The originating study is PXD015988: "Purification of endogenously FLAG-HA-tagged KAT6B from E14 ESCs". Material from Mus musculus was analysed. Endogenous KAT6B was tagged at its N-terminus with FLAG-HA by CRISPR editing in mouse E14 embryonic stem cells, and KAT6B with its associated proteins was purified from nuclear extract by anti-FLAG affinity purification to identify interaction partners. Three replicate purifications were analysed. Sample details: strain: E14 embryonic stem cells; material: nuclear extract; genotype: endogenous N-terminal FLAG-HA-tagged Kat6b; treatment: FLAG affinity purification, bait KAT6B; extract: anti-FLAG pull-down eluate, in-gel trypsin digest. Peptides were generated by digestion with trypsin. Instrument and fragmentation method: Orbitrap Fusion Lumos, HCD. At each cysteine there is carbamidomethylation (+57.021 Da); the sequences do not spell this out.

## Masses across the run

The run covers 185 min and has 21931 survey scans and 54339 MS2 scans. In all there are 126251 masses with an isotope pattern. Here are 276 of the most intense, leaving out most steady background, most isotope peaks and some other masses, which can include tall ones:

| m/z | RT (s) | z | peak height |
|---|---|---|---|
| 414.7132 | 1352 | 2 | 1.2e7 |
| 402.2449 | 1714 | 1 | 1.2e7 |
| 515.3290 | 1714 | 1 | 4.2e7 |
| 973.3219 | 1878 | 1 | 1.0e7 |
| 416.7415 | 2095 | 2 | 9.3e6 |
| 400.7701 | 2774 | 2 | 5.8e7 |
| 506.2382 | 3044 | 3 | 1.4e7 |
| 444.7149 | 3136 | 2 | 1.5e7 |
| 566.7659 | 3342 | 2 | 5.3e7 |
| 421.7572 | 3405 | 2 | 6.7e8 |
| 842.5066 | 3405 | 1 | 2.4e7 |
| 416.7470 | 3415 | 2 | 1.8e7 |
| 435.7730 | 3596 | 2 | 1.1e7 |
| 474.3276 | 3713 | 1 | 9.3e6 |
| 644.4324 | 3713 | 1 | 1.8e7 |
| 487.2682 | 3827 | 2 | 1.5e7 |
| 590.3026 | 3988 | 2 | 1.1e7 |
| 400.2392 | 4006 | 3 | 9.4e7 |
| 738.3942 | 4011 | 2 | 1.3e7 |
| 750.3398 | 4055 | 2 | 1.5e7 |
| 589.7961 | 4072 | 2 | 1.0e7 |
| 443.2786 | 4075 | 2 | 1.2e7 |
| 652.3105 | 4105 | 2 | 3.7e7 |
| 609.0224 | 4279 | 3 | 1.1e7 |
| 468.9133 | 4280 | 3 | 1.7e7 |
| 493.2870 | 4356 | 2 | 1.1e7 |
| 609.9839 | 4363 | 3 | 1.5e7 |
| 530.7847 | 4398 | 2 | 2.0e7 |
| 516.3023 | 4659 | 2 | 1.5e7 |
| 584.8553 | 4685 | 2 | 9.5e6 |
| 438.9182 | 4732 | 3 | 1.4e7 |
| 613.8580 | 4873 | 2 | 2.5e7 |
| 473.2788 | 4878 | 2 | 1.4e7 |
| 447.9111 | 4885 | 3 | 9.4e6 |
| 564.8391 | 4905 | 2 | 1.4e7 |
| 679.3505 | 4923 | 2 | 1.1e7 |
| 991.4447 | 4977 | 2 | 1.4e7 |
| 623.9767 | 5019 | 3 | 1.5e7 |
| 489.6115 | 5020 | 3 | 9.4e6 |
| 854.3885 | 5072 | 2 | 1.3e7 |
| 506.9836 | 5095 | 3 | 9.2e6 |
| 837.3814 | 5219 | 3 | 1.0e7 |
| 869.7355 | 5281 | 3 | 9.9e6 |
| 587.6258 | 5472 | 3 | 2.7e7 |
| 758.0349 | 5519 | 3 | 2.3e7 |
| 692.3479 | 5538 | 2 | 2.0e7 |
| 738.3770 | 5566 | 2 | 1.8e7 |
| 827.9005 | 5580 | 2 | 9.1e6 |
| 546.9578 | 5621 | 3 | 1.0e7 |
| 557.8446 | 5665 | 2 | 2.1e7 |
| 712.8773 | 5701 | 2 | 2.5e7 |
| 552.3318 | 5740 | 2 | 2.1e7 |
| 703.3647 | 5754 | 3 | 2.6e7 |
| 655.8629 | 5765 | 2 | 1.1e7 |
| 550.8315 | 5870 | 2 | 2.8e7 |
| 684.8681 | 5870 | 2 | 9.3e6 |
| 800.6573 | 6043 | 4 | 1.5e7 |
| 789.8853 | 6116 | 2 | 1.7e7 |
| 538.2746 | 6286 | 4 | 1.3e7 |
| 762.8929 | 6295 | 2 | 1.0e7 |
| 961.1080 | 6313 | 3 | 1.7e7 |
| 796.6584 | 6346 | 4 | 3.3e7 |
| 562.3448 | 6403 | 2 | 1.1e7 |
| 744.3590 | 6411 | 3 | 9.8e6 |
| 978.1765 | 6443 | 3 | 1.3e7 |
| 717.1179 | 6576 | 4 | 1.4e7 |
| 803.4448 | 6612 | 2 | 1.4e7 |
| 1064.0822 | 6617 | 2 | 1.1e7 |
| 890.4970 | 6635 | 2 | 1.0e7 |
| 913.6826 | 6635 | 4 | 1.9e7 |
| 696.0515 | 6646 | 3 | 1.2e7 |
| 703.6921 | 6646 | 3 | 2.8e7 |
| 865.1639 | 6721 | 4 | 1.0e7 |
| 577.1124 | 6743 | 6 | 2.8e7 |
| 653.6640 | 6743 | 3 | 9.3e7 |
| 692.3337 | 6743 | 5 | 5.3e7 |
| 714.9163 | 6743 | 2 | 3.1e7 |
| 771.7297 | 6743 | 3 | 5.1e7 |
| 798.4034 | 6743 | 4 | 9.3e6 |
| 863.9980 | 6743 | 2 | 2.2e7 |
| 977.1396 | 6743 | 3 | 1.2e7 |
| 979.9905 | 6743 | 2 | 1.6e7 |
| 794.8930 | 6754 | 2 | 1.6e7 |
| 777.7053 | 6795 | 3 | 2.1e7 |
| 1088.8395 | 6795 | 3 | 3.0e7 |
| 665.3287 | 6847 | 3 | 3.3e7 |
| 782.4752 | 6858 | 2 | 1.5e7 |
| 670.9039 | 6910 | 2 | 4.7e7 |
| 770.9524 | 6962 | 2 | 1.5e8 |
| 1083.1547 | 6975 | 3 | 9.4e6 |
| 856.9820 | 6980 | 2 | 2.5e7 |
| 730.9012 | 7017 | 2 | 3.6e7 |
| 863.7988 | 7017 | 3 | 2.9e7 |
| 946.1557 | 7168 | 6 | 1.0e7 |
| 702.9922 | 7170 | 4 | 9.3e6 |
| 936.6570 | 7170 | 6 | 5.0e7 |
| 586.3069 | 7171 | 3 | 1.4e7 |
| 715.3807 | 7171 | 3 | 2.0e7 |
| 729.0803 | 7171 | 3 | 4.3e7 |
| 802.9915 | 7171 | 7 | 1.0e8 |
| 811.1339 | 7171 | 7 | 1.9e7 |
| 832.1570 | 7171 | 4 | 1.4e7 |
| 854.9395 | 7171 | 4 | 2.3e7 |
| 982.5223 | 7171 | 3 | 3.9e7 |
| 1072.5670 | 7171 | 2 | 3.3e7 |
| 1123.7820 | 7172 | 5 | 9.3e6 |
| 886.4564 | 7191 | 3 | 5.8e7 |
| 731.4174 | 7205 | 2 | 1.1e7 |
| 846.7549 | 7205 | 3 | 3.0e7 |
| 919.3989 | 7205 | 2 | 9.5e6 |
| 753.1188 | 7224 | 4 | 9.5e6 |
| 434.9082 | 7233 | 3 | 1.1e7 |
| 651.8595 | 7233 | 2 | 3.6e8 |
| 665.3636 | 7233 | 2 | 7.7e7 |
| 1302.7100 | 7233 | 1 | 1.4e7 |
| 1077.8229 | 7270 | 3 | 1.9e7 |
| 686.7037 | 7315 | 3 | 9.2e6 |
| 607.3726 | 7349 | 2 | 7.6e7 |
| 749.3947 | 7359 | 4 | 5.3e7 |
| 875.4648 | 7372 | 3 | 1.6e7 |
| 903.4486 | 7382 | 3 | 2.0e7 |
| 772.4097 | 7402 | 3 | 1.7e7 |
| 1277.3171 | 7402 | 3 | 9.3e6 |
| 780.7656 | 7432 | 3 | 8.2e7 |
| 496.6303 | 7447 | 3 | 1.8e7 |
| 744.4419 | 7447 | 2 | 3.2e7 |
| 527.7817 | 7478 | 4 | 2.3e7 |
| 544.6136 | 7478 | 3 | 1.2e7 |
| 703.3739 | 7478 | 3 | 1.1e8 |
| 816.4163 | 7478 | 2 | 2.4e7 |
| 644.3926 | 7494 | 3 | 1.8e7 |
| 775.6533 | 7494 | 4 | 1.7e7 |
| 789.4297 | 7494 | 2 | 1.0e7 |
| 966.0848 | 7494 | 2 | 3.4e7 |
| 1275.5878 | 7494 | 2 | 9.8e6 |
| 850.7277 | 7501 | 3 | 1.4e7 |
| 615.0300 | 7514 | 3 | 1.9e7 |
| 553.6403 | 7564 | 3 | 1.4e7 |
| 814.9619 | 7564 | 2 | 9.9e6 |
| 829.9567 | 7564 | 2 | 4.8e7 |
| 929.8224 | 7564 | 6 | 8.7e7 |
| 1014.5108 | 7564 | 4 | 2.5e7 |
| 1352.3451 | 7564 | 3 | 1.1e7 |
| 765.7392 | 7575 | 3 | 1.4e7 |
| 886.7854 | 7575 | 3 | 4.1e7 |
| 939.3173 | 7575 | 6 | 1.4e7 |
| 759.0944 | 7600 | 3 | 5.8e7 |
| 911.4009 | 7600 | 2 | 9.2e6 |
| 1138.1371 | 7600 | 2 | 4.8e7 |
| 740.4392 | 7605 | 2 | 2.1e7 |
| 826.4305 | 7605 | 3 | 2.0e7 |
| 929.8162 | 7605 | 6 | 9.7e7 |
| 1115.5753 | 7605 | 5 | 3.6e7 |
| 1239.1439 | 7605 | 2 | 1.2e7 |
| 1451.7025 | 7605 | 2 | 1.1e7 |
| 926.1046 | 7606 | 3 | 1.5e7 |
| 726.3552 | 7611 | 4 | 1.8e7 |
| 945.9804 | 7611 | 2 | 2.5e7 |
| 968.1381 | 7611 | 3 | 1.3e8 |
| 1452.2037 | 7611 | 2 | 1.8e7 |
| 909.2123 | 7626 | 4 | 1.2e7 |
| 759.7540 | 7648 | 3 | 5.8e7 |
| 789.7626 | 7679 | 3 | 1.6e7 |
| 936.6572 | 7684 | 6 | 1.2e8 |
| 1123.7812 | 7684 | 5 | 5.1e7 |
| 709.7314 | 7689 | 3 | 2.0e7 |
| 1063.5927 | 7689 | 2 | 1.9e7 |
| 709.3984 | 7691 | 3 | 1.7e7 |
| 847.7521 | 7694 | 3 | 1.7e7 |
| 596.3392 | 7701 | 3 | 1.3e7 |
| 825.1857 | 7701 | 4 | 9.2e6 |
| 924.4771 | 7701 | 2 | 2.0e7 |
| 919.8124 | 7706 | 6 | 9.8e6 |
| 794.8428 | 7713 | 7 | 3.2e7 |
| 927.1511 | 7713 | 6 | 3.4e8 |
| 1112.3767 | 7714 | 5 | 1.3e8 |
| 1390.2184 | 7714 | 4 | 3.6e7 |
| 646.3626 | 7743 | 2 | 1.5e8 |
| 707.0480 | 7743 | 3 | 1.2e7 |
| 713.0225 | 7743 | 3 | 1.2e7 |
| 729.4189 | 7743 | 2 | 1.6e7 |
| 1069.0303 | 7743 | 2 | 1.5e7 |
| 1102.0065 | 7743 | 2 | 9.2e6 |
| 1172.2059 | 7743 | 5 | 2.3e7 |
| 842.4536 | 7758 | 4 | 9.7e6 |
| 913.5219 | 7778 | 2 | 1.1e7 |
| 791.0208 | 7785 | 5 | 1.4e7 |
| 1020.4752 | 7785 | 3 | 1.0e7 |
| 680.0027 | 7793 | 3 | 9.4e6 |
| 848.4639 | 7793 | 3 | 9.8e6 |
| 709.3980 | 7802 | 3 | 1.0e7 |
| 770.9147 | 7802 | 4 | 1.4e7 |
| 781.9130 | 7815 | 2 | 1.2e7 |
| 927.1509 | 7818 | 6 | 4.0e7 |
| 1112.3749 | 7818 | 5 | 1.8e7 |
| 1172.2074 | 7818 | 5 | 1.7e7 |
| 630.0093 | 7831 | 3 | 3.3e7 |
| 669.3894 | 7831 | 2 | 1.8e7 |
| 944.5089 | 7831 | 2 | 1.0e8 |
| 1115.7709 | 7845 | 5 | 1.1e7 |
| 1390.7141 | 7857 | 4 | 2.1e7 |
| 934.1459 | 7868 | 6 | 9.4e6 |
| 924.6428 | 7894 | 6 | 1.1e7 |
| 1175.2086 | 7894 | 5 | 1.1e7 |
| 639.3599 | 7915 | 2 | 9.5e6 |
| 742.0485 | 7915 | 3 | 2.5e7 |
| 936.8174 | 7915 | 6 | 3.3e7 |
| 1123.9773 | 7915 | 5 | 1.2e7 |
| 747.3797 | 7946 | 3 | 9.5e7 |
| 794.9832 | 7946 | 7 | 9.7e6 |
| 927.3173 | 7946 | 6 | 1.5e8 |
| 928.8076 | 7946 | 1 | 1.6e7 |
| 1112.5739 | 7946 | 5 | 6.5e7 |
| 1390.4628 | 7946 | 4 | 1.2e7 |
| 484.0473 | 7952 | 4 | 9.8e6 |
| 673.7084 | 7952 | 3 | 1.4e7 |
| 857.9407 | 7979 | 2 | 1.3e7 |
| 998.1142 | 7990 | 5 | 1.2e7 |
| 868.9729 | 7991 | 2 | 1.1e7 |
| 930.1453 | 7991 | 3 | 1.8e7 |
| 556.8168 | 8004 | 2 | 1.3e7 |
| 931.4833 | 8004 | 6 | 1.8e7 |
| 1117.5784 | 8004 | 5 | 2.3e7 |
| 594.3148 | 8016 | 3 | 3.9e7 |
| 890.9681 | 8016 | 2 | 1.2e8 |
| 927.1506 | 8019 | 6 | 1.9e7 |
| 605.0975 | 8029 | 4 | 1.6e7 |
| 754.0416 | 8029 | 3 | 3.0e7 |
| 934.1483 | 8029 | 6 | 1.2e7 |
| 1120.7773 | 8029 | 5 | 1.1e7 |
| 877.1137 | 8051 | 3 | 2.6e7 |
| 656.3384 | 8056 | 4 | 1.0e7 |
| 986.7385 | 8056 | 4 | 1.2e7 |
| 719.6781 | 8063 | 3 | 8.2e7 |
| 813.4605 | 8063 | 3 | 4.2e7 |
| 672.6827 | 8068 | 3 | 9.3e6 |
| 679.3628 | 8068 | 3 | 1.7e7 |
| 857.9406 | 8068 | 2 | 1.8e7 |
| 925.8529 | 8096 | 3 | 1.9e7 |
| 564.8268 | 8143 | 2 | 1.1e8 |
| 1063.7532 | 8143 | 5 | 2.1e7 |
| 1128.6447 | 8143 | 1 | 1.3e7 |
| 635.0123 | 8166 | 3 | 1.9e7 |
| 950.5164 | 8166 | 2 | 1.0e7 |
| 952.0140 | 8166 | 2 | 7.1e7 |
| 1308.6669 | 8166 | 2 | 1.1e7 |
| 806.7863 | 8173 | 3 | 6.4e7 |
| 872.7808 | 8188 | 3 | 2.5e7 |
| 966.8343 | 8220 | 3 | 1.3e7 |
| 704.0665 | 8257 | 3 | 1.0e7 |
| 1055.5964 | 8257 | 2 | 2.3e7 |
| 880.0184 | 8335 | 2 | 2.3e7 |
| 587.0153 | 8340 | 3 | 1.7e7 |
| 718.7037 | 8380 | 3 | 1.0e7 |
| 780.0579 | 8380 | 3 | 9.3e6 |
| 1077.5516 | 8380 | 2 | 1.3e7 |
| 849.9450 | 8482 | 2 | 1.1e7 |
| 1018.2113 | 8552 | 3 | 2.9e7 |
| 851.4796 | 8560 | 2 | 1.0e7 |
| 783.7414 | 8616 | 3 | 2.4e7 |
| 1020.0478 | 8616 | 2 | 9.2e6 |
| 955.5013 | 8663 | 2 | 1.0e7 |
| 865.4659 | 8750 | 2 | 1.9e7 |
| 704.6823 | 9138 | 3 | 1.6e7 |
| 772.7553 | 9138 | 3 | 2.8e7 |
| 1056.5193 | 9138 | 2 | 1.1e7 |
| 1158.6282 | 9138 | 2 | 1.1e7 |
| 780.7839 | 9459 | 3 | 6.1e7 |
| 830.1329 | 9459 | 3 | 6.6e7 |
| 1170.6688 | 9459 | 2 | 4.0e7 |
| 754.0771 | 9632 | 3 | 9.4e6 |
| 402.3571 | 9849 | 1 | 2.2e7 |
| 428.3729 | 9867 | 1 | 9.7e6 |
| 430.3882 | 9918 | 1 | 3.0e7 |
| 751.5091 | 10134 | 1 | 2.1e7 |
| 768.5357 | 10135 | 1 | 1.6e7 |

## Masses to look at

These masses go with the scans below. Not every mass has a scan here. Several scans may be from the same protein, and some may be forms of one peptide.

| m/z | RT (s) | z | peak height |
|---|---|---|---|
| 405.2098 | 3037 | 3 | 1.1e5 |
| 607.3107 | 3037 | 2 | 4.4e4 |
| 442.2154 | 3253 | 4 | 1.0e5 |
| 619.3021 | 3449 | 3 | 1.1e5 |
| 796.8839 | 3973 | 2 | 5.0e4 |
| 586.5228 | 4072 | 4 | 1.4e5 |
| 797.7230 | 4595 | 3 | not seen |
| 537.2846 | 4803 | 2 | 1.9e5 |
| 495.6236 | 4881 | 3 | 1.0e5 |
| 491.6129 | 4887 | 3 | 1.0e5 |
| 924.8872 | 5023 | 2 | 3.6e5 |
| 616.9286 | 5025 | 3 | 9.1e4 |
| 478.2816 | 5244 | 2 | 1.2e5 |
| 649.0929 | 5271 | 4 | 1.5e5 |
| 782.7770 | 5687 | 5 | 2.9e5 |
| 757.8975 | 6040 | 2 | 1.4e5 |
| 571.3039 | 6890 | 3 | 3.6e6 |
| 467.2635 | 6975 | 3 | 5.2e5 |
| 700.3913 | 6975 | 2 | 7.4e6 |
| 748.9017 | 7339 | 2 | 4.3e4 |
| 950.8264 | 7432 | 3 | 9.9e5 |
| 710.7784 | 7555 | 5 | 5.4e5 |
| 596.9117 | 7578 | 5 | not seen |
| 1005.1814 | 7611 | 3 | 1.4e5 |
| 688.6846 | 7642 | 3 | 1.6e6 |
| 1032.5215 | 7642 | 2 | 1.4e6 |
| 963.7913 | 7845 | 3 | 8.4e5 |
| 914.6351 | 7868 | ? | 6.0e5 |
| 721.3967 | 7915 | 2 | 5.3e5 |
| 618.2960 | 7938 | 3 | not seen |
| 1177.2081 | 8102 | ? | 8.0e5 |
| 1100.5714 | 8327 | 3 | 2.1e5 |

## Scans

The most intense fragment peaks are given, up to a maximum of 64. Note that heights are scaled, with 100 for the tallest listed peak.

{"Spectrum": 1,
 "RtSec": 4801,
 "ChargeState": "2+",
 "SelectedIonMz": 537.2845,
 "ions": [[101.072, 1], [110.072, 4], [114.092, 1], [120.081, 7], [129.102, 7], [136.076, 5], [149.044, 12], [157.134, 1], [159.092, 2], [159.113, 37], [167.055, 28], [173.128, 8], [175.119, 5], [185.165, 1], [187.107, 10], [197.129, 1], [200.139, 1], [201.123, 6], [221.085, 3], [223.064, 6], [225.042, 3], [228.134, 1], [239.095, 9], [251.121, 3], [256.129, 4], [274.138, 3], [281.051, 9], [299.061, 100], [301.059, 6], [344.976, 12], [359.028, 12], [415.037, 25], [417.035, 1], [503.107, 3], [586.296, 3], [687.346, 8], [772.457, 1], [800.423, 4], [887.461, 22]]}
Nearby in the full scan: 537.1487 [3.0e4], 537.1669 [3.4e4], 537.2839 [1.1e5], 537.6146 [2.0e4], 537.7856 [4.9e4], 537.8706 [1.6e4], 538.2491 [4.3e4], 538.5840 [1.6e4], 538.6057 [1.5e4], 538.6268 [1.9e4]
Match: SVSLTTFYR
Reliability: confident
Peak identities: 120.081 (imm(F)); 136.076 (imm(Y)); 159.113 (a2); 175.119 (y1); 187.107 (b2); 256.129 (b3-H2O); 274.138 (b3); 586.296 (y4); 687.346 (y5); 800.423 (y6); 887.461 (y7)

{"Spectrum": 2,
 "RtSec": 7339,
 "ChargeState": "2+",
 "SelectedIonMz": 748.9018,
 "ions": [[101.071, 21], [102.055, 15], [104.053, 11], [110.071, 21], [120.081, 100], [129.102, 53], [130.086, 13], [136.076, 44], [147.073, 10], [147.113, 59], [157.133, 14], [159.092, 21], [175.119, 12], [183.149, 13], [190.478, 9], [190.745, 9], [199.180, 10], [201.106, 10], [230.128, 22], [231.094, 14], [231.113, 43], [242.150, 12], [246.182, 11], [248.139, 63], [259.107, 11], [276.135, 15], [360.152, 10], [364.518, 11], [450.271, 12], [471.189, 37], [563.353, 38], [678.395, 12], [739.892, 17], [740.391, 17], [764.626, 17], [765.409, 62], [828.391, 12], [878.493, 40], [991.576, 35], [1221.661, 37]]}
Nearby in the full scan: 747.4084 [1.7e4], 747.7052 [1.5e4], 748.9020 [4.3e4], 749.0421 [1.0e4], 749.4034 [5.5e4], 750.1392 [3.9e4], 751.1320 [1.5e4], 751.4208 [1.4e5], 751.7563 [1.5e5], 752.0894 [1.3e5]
Match: QFTELLSDIGFVK
Reliability: confident
Peak identities: 101.071 (a1); 102.055 (imm(E)); 120.081 (imm(F)); 129.102 (y1-H2O); 130.086 (y1-NH3); 147.113 (y1); 246.182 (y2); 248.139 (a2); 259.107 (b2-NH3); 276.135 (b2); 360.152 (b3-NH3); 450.271 (y4); 563.353 (y5); 678.395 (y6); 739.892 (prec-H2O++); 740.391 (prec-NH3++); 765.409 (y7); 878.493 (y8); 991.576 (y9); 1221.661 (y11)

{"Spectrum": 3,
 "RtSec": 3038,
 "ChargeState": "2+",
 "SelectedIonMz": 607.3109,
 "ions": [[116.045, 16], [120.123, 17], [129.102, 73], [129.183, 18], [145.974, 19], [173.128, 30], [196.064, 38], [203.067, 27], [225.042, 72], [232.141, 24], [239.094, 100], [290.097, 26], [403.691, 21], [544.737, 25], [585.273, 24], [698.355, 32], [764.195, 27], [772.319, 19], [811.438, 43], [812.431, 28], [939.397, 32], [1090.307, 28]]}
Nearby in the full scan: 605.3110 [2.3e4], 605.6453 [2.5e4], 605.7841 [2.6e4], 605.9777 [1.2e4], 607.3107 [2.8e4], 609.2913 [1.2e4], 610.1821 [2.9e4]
Match: SDSILLTHDGR
Reliability: confident
Peak identities: 203.067 (b2); 232.141 (y2); 290.097 (b3); 585.273 (y5); 698.355 (y6); 811.438 (y7)

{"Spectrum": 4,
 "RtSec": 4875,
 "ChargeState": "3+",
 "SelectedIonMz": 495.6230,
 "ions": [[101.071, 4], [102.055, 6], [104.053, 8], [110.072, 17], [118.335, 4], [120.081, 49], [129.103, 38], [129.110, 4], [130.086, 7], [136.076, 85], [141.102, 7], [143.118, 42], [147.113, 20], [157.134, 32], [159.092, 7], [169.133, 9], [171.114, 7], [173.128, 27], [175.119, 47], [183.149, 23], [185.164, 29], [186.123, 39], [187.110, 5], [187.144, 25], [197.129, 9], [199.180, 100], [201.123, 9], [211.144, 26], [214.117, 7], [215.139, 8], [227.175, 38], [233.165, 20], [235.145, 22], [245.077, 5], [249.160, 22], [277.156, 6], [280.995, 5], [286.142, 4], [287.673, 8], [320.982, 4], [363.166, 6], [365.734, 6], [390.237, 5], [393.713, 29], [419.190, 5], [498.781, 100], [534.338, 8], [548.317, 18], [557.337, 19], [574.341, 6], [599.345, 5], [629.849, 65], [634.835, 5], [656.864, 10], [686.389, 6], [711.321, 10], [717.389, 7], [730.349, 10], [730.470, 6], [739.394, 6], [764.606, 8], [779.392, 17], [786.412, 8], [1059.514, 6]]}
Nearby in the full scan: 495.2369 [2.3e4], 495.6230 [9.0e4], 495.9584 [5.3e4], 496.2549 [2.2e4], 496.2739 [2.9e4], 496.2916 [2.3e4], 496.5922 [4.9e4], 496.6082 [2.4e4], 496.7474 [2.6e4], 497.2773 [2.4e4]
Match: IIYVPLPDAATRR
Reliability: confident
Peak identities: 136.076 (imm(Y)); 169.133 (internal VP-CO); 175.119 (y1); 183.149 (internal PL-CO); 197.129 (internal VP); 199.180 (a2); 211.144 (internal PL); 227.175 (b2); 249.160 (internal IY-CO); 277.156 (internal IY); 287.673 (y5++); 390.237 (b3); 393.713 (y7++); 498.781 (y9++); 548.317 (y10++); 574.341 (y5); 629.849 (y11++); 686.389 (y12++); 786.412 (y7)

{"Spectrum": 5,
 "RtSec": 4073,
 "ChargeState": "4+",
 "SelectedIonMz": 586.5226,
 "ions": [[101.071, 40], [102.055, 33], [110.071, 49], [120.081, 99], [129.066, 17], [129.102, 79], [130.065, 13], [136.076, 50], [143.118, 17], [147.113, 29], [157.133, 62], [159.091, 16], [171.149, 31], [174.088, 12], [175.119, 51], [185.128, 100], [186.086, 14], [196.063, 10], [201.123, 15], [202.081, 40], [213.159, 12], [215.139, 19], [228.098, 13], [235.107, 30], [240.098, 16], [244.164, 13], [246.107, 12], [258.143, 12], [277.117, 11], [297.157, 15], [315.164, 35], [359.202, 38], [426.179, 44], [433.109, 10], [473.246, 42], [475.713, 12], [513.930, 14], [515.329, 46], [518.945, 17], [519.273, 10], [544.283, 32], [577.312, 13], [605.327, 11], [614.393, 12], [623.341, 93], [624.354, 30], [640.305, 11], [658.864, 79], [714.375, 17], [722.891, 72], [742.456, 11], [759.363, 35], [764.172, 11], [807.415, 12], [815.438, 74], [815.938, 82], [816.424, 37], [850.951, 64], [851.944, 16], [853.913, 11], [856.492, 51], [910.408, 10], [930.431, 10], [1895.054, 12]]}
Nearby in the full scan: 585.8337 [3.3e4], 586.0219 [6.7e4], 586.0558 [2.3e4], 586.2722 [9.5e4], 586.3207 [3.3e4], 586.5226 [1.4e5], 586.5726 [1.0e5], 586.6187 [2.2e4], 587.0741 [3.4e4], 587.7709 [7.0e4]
Match: KHEDDEPVFEQVENTANPSR at M+2
Reliability: probable
Peak identities: 101.071 (imm(Q)); 102.055 (imm(E)); 110.071 (imm(H)); 120.081 (imm(F)); 175.119 (y1); 359.202 (y3); 426.179 (b7++); 473.246 (y4); 475.713 (b8++); 544.283 (y5)

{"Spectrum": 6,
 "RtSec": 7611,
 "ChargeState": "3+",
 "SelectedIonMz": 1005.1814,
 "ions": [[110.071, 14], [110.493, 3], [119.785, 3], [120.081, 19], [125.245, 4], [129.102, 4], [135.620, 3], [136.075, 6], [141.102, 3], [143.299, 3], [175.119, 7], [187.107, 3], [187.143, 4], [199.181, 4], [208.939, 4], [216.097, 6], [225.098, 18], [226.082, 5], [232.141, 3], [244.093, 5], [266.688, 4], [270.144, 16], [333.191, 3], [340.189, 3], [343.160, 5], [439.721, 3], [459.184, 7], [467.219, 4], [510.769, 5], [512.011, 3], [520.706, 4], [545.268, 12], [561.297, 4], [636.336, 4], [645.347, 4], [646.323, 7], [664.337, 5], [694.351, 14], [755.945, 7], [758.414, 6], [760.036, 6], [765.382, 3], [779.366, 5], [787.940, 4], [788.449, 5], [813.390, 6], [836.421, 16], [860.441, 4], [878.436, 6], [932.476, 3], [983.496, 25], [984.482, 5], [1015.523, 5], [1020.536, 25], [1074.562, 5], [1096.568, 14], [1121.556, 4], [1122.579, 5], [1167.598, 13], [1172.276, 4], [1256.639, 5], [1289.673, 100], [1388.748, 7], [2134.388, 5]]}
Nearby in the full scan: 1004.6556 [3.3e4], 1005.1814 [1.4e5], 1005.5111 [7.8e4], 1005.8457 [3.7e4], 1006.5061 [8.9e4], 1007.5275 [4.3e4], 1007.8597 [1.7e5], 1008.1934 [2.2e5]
Match: SHIENIAAFLASQNEVPATPLEELTYR
Reliability: confident
Peak identities: 110.071 (imm(H)); 120.081 (imm(F)); 136.075 (imm(Y)); 175.119 (y1); 216.097 (internal SQ); 225.098 (b2); 226.082 (internal EN-H2O); 244.093 (internal EN); 270.144 (internal PAT); 340.189 (internal PLE); 343.160 (internal NEV); 459.184 (internal SQNE); 467.219 (b4); 510.769 (y8++); 561.297 (y9++); 636.336 (y11-H2O++); 645.347 (y11++); 664.337 (y5-NH3); 694.351 (b6); 765.382 (b7); 813.390 (b15++); 836.421 (b8); 983.496 (b9); 1020.536 (y8); 1096.568 (b10); 1167.598 (b11); 1289.673 (y11); 1388.748 (y12)

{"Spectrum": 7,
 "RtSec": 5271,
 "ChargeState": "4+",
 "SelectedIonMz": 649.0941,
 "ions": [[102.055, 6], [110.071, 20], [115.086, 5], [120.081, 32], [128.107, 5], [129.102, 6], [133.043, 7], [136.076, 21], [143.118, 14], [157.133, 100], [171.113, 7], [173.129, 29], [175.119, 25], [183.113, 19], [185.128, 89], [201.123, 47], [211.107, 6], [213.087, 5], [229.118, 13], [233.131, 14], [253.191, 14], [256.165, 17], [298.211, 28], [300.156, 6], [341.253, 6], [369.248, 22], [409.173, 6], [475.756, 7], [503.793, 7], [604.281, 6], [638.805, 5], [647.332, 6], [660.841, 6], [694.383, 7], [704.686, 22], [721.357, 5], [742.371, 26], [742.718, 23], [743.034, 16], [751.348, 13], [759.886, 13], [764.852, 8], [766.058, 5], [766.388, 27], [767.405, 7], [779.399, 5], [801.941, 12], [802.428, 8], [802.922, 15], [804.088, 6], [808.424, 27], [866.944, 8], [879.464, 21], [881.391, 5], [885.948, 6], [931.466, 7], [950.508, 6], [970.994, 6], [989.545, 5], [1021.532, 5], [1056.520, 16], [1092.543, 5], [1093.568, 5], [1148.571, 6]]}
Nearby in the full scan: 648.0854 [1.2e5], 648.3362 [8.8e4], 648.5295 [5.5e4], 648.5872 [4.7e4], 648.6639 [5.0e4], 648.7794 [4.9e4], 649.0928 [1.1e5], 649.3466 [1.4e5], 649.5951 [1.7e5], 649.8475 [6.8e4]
Match: LAIALGDAVNHPTPMAAAANEVYKR
Reliability: confident
Peak identities: 102.055 (imm(E)); 110.071 (imm(H)); 136.076 (imm(Y)); 143.118 (internal LG-CO); 157.133 (a2); 171.113 (internal LG); 175.119 (y1); 185.128 (b2); 201.123 (internal EV-CO); 211.107 (internal EV-H2O); 229.118 (internal EV); 256.165 (internal AIA); 298.211 (b3); 341.253 (a4); 369.248 (b4); 475.756 (y8++); 647.332 (y18+++); 660.841 (y12++); 694.383 (y5); 704.686 (y20+++); 742.371 (y21+++); 759.886 (y14++); 766.058 (y22+++); 808.424 (y6); 879.464 (y7); 950.508 (y8); 1021.532 (y9); 1056.520 (y20++); 1148.571 (y22++)

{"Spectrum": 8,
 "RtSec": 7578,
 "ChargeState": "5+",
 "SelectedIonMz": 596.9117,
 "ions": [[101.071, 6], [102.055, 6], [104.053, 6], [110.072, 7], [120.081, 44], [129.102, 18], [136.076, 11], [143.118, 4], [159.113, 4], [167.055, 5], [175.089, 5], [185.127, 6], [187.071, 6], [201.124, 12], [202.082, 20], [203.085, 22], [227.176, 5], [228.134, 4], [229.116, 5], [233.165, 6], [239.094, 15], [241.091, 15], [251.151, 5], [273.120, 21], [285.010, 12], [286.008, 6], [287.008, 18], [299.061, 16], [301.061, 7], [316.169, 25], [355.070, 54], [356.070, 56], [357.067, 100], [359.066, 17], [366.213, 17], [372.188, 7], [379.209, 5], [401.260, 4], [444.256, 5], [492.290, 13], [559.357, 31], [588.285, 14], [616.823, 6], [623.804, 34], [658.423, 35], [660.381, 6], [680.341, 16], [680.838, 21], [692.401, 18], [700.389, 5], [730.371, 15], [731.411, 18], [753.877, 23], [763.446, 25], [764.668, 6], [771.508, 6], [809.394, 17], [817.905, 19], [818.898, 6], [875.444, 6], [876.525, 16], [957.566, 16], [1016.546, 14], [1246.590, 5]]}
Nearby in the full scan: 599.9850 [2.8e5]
Match: EVKYDLLVSNAIQFLASVCERPHYK at M+1
Reliability: probable
Peak identities: 101.071 (imm(Q)); 102.055 (a1); 110.072 (imm(H)); 120.081 (imm(F)); 129.102 (y1-H2O); 136.076 (imm(Y)); 201.124 (a2); 229.116 (b2); 273.120 (internal SNA); 372.188 (internal VSNA); 588.285 (y9++); 616.823 (b11++); 623.804 (y10++); 680.341 (y11++); 680.838 (y11++ M+1); 700.389 (y5); 730.371 (b6-H2O); 753.877 (y12++); 809.394 (y13-NH3++); 817.905 (y13++); 1246.590 (y10)

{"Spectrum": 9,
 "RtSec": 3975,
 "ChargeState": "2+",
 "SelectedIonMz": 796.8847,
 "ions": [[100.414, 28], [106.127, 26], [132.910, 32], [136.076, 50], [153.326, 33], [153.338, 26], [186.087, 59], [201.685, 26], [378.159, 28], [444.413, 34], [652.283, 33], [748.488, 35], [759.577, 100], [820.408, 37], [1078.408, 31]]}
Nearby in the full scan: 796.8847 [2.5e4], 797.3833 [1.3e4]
Match: GQVFALSTHPYGCR
Reliability: possible
Peak identities: 136.076 (imm(Y)); 186.087 (b2); 652.283 (y5)

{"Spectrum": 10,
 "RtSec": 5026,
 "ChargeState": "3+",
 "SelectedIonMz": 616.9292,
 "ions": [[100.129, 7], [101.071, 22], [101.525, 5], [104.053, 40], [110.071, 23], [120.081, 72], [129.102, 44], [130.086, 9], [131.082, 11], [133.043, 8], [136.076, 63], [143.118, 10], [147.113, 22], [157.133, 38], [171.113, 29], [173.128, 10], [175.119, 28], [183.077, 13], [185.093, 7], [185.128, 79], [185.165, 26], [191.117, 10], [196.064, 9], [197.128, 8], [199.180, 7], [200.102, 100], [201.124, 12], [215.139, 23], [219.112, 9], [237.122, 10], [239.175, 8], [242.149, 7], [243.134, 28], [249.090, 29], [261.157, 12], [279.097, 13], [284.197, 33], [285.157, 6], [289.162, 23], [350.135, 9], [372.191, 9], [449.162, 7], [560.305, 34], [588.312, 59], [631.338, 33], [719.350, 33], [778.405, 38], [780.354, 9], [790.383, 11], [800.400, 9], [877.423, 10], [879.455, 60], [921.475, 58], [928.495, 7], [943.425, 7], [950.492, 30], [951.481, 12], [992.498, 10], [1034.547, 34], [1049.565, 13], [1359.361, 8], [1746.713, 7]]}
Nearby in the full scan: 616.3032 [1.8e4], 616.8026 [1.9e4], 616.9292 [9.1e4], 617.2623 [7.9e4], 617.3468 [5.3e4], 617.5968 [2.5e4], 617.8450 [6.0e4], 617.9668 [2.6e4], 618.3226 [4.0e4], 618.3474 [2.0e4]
Match: YDAFGEDSSSAMGIENR
Reliability: confident
Peak identities: 104.053 (imm(M)); 120.081 (imm(F)); 136.076 (imm(Y)); 175.119 (y1); 279.097 (b2); 289.162 (y2); 350.135 (b3); 588.312 (y5); 719.350 (y6); 790.383 (y7); 877.423 (y8)

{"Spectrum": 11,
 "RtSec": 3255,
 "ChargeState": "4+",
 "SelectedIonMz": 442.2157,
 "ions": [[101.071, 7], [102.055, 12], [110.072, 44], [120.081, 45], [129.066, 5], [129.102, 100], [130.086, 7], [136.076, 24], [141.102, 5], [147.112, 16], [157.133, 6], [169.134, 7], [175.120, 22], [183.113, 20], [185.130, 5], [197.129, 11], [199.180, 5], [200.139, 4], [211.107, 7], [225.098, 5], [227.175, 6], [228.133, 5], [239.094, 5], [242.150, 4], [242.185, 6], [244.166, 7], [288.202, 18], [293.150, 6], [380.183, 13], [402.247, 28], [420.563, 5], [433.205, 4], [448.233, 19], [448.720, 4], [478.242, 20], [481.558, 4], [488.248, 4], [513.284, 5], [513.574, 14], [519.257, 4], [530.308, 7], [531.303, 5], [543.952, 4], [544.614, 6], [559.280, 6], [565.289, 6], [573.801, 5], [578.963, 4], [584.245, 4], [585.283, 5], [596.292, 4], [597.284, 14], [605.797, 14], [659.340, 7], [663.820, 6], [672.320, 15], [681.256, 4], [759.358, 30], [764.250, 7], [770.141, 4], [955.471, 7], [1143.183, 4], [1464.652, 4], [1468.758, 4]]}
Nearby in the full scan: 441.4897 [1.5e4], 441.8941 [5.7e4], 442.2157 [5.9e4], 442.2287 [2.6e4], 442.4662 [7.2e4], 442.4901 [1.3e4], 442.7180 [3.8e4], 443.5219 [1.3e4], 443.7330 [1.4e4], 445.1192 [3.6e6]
Match: INPDHSFPVSSHCLR
Reliability: confident
Peak identities: 110.072 (imm(H)); 120.081 (imm(F)); 175.120 (y1); 200.139 (a2); 211.107 (b2-NH3); 228.133 (b2); 288.202 (y2); 293.150 (y4++); 380.183 (y6++); 448.233 (y3); 478.242 (y8++); 513.574 (y13+++); 584.245 (internal PDHSF); 585.283 (y4); 663.820 (y11++); 672.320 (y5); 759.358 (y6); 955.471 (y8)

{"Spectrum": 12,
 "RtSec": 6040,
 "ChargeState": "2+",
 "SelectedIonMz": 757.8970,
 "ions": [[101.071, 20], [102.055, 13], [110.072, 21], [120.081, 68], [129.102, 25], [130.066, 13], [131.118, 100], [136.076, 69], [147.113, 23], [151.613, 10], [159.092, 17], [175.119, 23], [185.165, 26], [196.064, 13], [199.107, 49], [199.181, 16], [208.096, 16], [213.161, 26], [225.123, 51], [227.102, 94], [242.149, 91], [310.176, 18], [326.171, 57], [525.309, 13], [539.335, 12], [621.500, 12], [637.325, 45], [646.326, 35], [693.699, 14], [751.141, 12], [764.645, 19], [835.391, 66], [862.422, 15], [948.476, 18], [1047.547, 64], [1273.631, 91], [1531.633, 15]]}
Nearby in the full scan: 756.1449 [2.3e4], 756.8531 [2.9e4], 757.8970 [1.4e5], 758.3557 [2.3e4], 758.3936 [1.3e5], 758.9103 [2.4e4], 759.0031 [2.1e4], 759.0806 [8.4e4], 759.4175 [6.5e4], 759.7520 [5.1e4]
Match: LQPEVITNYFYK
Reliability: confident
Peak identities: 101.071 (imm(Q)); 102.055 (imm(E)); 120.081 (imm(F)); 129.102 (y1-H2O); 136.076 (imm(Y)); 147.113 (y1); 185.165 (internal VI-CO); 199.107 (internal PE-CO); 213.161 (internal VI); 225.123 (b2-NH3); 227.102 (internal PE); 242.149 (b2); 310.176 (y2); 326.171 (internal PEV); 637.325 (y10++); 835.391 (y6); 948.476 (y7); 1047.547 (y8); 1273.631 (y10)

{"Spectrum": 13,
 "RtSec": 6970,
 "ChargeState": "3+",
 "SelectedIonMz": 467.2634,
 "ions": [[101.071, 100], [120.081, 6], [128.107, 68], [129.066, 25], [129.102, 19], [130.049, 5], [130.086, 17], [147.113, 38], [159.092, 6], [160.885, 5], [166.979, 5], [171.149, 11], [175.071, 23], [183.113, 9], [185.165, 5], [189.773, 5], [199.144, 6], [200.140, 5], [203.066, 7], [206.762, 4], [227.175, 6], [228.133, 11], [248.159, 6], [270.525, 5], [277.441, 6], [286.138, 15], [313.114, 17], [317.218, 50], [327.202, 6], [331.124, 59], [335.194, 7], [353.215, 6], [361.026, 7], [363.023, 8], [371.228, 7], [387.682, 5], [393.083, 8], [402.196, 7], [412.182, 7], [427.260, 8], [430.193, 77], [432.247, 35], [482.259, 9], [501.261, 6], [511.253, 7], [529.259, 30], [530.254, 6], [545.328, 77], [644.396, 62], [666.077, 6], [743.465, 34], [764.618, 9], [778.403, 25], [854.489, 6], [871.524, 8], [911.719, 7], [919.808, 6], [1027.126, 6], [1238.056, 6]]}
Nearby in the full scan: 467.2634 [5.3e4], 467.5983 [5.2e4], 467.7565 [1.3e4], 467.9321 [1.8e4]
Match: DSQVVQVVLDGLK
Reliability: confident
Peak identities: 101.071 (imm(Q)); 129.102 (y1-H2O); 130.086 (y1-NH3); 147.113 (y1); 171.149 (internal VV-CO); 175.071 (a2); 199.144 (internal VV); 200.140 (internal QV-CO); 203.066 (b2); 228.133 (internal QV); 286.138 (internal LDG); 313.114 (b3-H2O); 317.218 (y3); 327.202 (internal QVV); 331.124 (b3); 402.196 (a4); 412.182 (b4-H2O); 427.260 (y8-H2O++); 430.193 (b4); 432.247 (y4); 511.253 (b5-H2O); 529.259 (b5); 545.328 (y5); 644.396 (y6); 743.465 (y7); 854.489 (y8-NH3); 871.524 (y8)

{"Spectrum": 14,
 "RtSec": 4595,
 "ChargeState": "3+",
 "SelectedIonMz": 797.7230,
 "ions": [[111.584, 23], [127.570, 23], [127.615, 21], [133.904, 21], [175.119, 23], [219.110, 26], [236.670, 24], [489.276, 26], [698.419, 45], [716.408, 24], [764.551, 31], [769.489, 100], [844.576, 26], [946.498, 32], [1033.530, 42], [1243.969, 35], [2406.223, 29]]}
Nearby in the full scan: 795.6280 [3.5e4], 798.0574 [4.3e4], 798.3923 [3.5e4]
Match: RQQMEEQSVELSTEVQSLNR
Reliability: probable
Peak identities: 175.119 (y1); 489.276 (y4); 716.408 (y6); 946.498 (y8); 1033.530 (y9)

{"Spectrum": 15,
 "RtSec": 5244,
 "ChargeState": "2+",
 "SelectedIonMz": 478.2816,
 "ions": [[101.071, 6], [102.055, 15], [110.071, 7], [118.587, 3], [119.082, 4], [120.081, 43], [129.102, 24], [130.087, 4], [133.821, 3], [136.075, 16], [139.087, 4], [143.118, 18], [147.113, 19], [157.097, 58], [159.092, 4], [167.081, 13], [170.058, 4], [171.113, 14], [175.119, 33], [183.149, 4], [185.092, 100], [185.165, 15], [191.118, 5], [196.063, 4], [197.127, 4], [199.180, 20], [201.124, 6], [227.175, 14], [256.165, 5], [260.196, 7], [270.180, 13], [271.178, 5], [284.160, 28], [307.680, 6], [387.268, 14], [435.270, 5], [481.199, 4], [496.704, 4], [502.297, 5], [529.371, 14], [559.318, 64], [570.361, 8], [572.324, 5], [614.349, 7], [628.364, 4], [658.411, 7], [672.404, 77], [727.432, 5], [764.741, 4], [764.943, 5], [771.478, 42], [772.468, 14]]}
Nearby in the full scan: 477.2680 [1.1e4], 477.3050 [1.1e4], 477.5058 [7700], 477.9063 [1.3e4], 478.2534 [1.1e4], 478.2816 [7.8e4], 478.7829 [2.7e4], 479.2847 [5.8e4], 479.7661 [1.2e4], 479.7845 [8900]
Match: SPVQNILGK
Reliability: likely
Peak identities: 101.071 (imm(Q)); 129.102 (y1-H2O); 130.087 (y1-NH3); 143.118 (internal LG-CO); 147.113 (y1); 157.097 (a2); 167.081 (b2-H2O); 171.113 (internal LG); 185.092 (b2); 197.127 (internal PV); 199.180 (internal IL-CO); 227.175 (internal IL); 256.165 (a3); 284.160 (b3); 672.404 (y6); 771.478 (y7)

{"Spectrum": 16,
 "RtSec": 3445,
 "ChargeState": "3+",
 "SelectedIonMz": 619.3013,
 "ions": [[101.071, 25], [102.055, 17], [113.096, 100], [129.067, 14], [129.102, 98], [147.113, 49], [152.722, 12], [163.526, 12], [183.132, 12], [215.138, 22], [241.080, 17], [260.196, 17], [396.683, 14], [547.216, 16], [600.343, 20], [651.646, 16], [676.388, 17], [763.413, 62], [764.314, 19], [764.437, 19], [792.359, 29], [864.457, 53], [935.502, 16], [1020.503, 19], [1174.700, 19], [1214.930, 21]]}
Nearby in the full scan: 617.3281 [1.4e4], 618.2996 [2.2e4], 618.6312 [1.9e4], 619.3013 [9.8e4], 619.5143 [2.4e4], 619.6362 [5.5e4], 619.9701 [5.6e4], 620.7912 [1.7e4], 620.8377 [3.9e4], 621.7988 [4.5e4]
Match: M(+15.99)KDSSVQEATSTSDILK
Reliability: probable
Peak identities: 101.071 (imm(Q)); 102.055 (imm(E)); 129.102 (y1-H2O); 147.113 (y1); 260.196 (y2); 396.683 (b7++); 547.216 (b5-H2O); 676.388 (y6); 763.413 (y7); 792.359 (b7); 864.457 (y8); 935.502 (y9)

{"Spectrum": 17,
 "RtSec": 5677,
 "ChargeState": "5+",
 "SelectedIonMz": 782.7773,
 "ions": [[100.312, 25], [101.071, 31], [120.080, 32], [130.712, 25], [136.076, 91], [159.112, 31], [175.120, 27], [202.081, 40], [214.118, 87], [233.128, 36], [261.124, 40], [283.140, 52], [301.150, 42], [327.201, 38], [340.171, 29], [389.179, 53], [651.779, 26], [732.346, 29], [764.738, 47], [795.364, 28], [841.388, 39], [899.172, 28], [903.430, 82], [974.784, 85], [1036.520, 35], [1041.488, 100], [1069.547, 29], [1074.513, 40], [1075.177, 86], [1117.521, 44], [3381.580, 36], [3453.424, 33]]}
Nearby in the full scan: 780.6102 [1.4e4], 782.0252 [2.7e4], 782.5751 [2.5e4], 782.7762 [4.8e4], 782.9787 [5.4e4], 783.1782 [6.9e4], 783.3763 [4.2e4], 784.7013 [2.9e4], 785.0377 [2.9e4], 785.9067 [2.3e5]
Match: no peptide assigned

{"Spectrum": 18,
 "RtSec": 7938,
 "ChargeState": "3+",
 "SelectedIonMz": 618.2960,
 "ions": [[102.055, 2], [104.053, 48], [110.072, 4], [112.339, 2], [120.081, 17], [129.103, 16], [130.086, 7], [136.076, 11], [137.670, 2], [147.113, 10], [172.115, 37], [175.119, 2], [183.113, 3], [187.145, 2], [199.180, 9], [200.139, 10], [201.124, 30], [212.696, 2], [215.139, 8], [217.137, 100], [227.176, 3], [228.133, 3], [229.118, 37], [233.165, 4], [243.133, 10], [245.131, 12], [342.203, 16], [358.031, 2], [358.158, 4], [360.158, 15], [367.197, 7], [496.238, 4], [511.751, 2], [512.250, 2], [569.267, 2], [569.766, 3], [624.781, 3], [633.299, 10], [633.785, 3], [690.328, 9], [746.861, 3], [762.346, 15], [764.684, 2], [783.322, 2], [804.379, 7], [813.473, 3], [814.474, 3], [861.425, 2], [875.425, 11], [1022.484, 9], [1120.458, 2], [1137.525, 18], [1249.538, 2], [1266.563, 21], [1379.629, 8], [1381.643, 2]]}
Match: MLDLLEDFLEHEGYK at M+1
Reliability: probable
Peak identities: 102.055 (imm(E)); 104.053 (imm(M)); 110.072 (imm(H)); 120.081 (imm(F)); 129.103 (y1-H2O); 130.086 (y1-NH3); 136.076 (imm(Y)); 147.113 (y1); 199.180 (internal LL-CO); 201.124 (internal LD-CO); 215.139 (internal LE-CO); 217.137 (a2); 227.176 (internal LL); 229.118 (internal LD); 243.133 (internal LE); 245.131 (b2); 342.203 (internal LDL); 358.158 (internal LED); 360.158 (b3); 367.197 (y3); 496.238 (y4); 511.751 (y8++); 512.250 (y8++ M+1); 569.267 (y9++); 569.766 (y9++ M+1); 624.781 (y10-H2O++); 633.299 (y5); 633.785 (y10++); 690.328 (y11++); 746.861 (y12++); 762.346 (y6); 804.379 (y13++); 875.425 (y7); 1022.484 (y8); 1137.525 (y9); 1249.538 (y10-NH3); 1266.563 (y10); 1379.629 (y11)

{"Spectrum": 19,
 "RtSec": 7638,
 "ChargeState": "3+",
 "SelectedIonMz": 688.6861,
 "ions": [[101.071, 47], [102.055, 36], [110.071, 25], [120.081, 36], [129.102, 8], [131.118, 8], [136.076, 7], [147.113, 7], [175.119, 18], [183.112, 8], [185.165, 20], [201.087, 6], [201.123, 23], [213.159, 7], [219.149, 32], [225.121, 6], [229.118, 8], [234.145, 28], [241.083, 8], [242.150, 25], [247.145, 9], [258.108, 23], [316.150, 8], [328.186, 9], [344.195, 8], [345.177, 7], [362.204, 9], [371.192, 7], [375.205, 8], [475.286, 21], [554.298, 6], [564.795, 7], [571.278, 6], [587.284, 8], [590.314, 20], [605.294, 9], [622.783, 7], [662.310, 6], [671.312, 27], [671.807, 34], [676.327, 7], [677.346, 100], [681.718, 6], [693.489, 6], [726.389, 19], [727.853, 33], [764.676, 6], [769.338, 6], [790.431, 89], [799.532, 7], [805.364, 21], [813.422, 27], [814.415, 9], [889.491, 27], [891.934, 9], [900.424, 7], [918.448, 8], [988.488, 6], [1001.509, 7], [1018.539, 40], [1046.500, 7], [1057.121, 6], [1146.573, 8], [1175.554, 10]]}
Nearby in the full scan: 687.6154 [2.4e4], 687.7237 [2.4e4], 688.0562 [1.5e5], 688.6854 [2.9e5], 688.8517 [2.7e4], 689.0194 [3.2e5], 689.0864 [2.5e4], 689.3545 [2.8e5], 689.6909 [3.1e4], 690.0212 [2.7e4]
Match: VFQTEAELQEVISDLQSK
Reliability: confident
Peak identities: 101.071 (imm(Q)); 102.055 (imm(E)); 120.081 (imm(F)); 129.102 (y1-H2O); 147.113 (y1); 183.112 (internal IS-H2O); 185.165 (internal VI-CO); 201.087 (internal EA); 201.123 (internal IS); 213.159 (internal VI); 219.149 (a2); 229.118 (internal EV); 234.145 (y2); 242.150 (internal LQ); 247.145 (b2); 258.108 (internal QE); 316.150 (internal ISD); 344.195 (y3-H2O); 345.177 (y3-NH3); 362.204 (y3); 371.192 (internal ELQ); 375.205 (b3); 475.286 (y4); 564.795 (y10-H2O++); 587.284 (b5-H2O); 590.314 (y5); 605.294 (b5); 676.327 (b6); 677.346 (y6); 790.431 (y7); 805.364 (b7); 889.491 (y8); 918.448 (b8); 1001.509 (y9-NH3); 1018.539 (y9); 1046.500 (b9); 1175.554 (b10)

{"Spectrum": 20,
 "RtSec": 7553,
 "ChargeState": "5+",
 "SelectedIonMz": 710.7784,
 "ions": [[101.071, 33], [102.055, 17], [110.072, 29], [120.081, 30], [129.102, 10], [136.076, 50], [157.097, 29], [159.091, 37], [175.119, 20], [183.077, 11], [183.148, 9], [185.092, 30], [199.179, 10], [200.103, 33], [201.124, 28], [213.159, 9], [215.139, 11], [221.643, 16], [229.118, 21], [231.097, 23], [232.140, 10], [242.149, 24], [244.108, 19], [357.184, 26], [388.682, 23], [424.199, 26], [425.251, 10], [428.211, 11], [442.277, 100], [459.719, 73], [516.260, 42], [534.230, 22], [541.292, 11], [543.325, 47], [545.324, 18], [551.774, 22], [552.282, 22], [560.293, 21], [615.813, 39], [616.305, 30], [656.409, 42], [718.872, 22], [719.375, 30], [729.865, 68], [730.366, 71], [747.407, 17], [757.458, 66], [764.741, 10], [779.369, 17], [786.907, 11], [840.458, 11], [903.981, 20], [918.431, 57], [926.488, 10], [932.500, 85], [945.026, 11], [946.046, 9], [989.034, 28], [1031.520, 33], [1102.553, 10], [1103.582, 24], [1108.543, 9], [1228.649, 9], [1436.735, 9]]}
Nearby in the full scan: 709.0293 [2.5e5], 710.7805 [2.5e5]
Match: ATLQVILM(+15.99)SATLDAGLFSKYFSYCPVITIPGR at M+1
Reliability: unlikely
Peak identities: 101.071 (imm(Q)); 120.081 (imm(F)); 136.076 (imm(Y)); 175.119 (y1); 221.643 (y4++); 232.140 (y2); 242.149 (internal AGL); 425.251 (y4-NH3); 442.277 (y4); 543.325 (y5); 656.409 (y6); 989.034 (b19++)

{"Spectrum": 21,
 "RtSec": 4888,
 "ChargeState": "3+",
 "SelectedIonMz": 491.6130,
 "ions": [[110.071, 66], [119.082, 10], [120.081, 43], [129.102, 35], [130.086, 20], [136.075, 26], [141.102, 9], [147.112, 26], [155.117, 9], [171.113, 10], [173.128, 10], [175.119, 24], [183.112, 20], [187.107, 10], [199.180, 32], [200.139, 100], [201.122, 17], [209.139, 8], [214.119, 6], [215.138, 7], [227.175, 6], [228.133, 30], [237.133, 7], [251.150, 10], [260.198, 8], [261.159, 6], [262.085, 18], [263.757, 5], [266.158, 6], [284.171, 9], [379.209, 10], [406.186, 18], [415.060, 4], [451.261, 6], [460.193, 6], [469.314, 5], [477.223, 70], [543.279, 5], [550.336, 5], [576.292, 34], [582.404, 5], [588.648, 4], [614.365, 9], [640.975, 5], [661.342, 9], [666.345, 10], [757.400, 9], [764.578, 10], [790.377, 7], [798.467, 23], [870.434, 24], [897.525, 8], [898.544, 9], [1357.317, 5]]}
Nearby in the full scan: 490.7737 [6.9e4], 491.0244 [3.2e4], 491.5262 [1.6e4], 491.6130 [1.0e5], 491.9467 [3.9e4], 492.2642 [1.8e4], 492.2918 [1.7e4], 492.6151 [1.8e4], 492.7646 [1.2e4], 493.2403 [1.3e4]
Match: KILNITDVVAACR
Reliability: confident
Peak identities: 175.119 (y1); 406.186 (y3); 460.193 (y4-NH3); 469.314 (b4); 477.223 (y4); 576.292 (y5); 582.404 (b5); 790.377 (y7); 798.467 (b7); 897.525 (b8)

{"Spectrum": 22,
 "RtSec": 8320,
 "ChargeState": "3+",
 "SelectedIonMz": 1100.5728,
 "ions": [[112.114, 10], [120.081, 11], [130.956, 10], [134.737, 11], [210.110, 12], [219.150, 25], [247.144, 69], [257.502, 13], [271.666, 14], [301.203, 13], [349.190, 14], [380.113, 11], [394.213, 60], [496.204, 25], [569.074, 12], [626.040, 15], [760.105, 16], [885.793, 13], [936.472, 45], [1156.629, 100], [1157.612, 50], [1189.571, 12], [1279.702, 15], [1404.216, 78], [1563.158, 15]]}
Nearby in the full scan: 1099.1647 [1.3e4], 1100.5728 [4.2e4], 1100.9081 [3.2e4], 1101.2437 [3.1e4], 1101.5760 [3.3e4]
Match: FVFVPGPEDPGFGSILPRPPLAESITQEFR
Reliability: possible
Peak identities: 120.081 (imm(F)); 219.150 (a2); 247.144 (b2); 394.213 (b3); 496.204 (internal PGPED); 1156.629 (y21++); 1404.216 (y26++)

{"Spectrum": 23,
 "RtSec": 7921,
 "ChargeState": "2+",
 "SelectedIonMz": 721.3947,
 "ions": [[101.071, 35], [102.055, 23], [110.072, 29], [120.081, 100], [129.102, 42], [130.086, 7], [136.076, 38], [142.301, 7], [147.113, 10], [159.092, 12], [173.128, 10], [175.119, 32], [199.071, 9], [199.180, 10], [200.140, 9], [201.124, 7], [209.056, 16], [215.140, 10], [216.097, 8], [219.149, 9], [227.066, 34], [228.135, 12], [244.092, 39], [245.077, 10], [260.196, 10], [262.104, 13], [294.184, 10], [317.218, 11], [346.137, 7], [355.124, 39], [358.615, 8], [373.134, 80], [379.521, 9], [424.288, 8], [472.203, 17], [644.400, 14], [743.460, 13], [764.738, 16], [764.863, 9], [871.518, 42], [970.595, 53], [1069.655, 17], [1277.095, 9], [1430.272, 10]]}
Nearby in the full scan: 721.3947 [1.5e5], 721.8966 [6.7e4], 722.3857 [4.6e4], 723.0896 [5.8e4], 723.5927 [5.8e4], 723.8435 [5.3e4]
Compared with scan 13, the neutral mass is about 42.01 Da heavier. The peaks in common include scan 13's y1, y3, y6, y7 and y8. Shifted by that mass: that scan's b2 to 245.077, b3 to 373.134, b4 to 472.203.
Match: (+42.01)-DSQVVQVVLDGLK
Reliability: probable
Peak identities: 101.071 (imm(Q)); 129.102 (y1-H2O); 130.086 (y1-NH3); 147.113 (y1); 227.066 (b2-H2O); 245.077 (b2); 260.196 (y2); 317.218 (y3); 355.124 (b3-H2O); 373.134 (b3); 472.203 (b4); 644.400 (y6); 743.460 (y7); 871.518 (y8); 970.595 (y9); 1069.655 (y10)

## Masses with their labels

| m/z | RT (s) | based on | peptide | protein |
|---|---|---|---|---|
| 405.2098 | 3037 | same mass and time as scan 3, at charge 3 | SDSILLTHDGR | Pak4 |
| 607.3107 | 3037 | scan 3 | SDSILLTHDGR | Pak4 |
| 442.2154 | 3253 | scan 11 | INPDHSFPVSSHCLR | Mau2 |
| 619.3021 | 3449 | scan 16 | M(+15.99)KDSSVQEATSTSDILK | Srrm1 |
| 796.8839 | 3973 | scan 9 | GQVFALSTHPYGCR (uncertain) | Pum1, if the peptide is right |
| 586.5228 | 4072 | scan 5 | KHEDDEPVFEQVENTANPSR at M+2 | Zmym2 |
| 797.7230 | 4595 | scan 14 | RQQMEEQSVELSTEVQSLNR | Rad50 |
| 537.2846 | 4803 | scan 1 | SVSLTTFYR | Jarid2 |
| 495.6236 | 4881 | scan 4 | IIYVPLPDAATRR | Afg2a |
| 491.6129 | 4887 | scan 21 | KILNITDVVAACR | Nipbl |
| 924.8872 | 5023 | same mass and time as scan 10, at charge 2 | YDAFGEDSSSAMGIENR | Nop58 |
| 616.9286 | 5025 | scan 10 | YDAFGEDSSSAMGIENR | Nop58 |
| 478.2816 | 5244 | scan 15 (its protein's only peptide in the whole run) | SPVQNILGK (uncertain) | Xlr, if the peptide is right (rests on one peptide) |
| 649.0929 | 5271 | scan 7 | LAIALGDAVNHPTPMAAAANEVYKR | Glyr1 |
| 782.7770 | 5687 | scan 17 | unknown | - |
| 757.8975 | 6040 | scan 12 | LQPEVITNYFYK | Fastkd5 |
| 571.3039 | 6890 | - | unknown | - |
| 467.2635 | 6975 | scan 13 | DSQVVQVVLDGLK | Kpna3 |
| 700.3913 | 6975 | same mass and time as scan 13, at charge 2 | DSQVVQVVLDGLK | Kpna3 |
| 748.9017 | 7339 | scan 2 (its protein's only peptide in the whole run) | QFTELLSDIGFVK | Dhx57 (rests on one peptide) |
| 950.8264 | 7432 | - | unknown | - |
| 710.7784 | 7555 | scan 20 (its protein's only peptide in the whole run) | ATLQVILM(+15.99)SATLDAGLFSKYFSYCPVITIPGR at M+1 (only a guess) | Dhx57, if the peptide is right (rests on one peptide) |
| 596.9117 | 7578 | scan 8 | EVKYDLLVSNAIQFLASVCERPHYK at M+1 | Cse1l |
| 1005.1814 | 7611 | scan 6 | SHIENIAAFLASQNEVPATPLEELTYR | Pwwp3a |
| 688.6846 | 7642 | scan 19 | VFQTEAELQEVISDLQSK | Rad50 |
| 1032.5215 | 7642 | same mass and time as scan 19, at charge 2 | VFQTEAELQEVISDLQSK | Rad50 |
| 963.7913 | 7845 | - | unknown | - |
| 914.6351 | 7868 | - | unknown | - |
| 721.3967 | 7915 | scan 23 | (+42.01)-DSQVVQVVLDGLK | Kpna3 |
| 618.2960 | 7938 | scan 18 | MLDLLEDFLEHEGYK at M+1 | Chd4 |
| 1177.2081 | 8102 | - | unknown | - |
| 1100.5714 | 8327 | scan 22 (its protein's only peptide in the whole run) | FVFVPGPEDPGFGSILPRPPLAESITQEFR (uncertain) | Pole2, if the peptide is right (rests on one peptide) |

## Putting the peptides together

- Scans 14 and 19: 2 peptides of DNA repair protein RAD50 (Rad50, P70388). These scans cover residues 687-704 and 884-903 of its 1312 residues.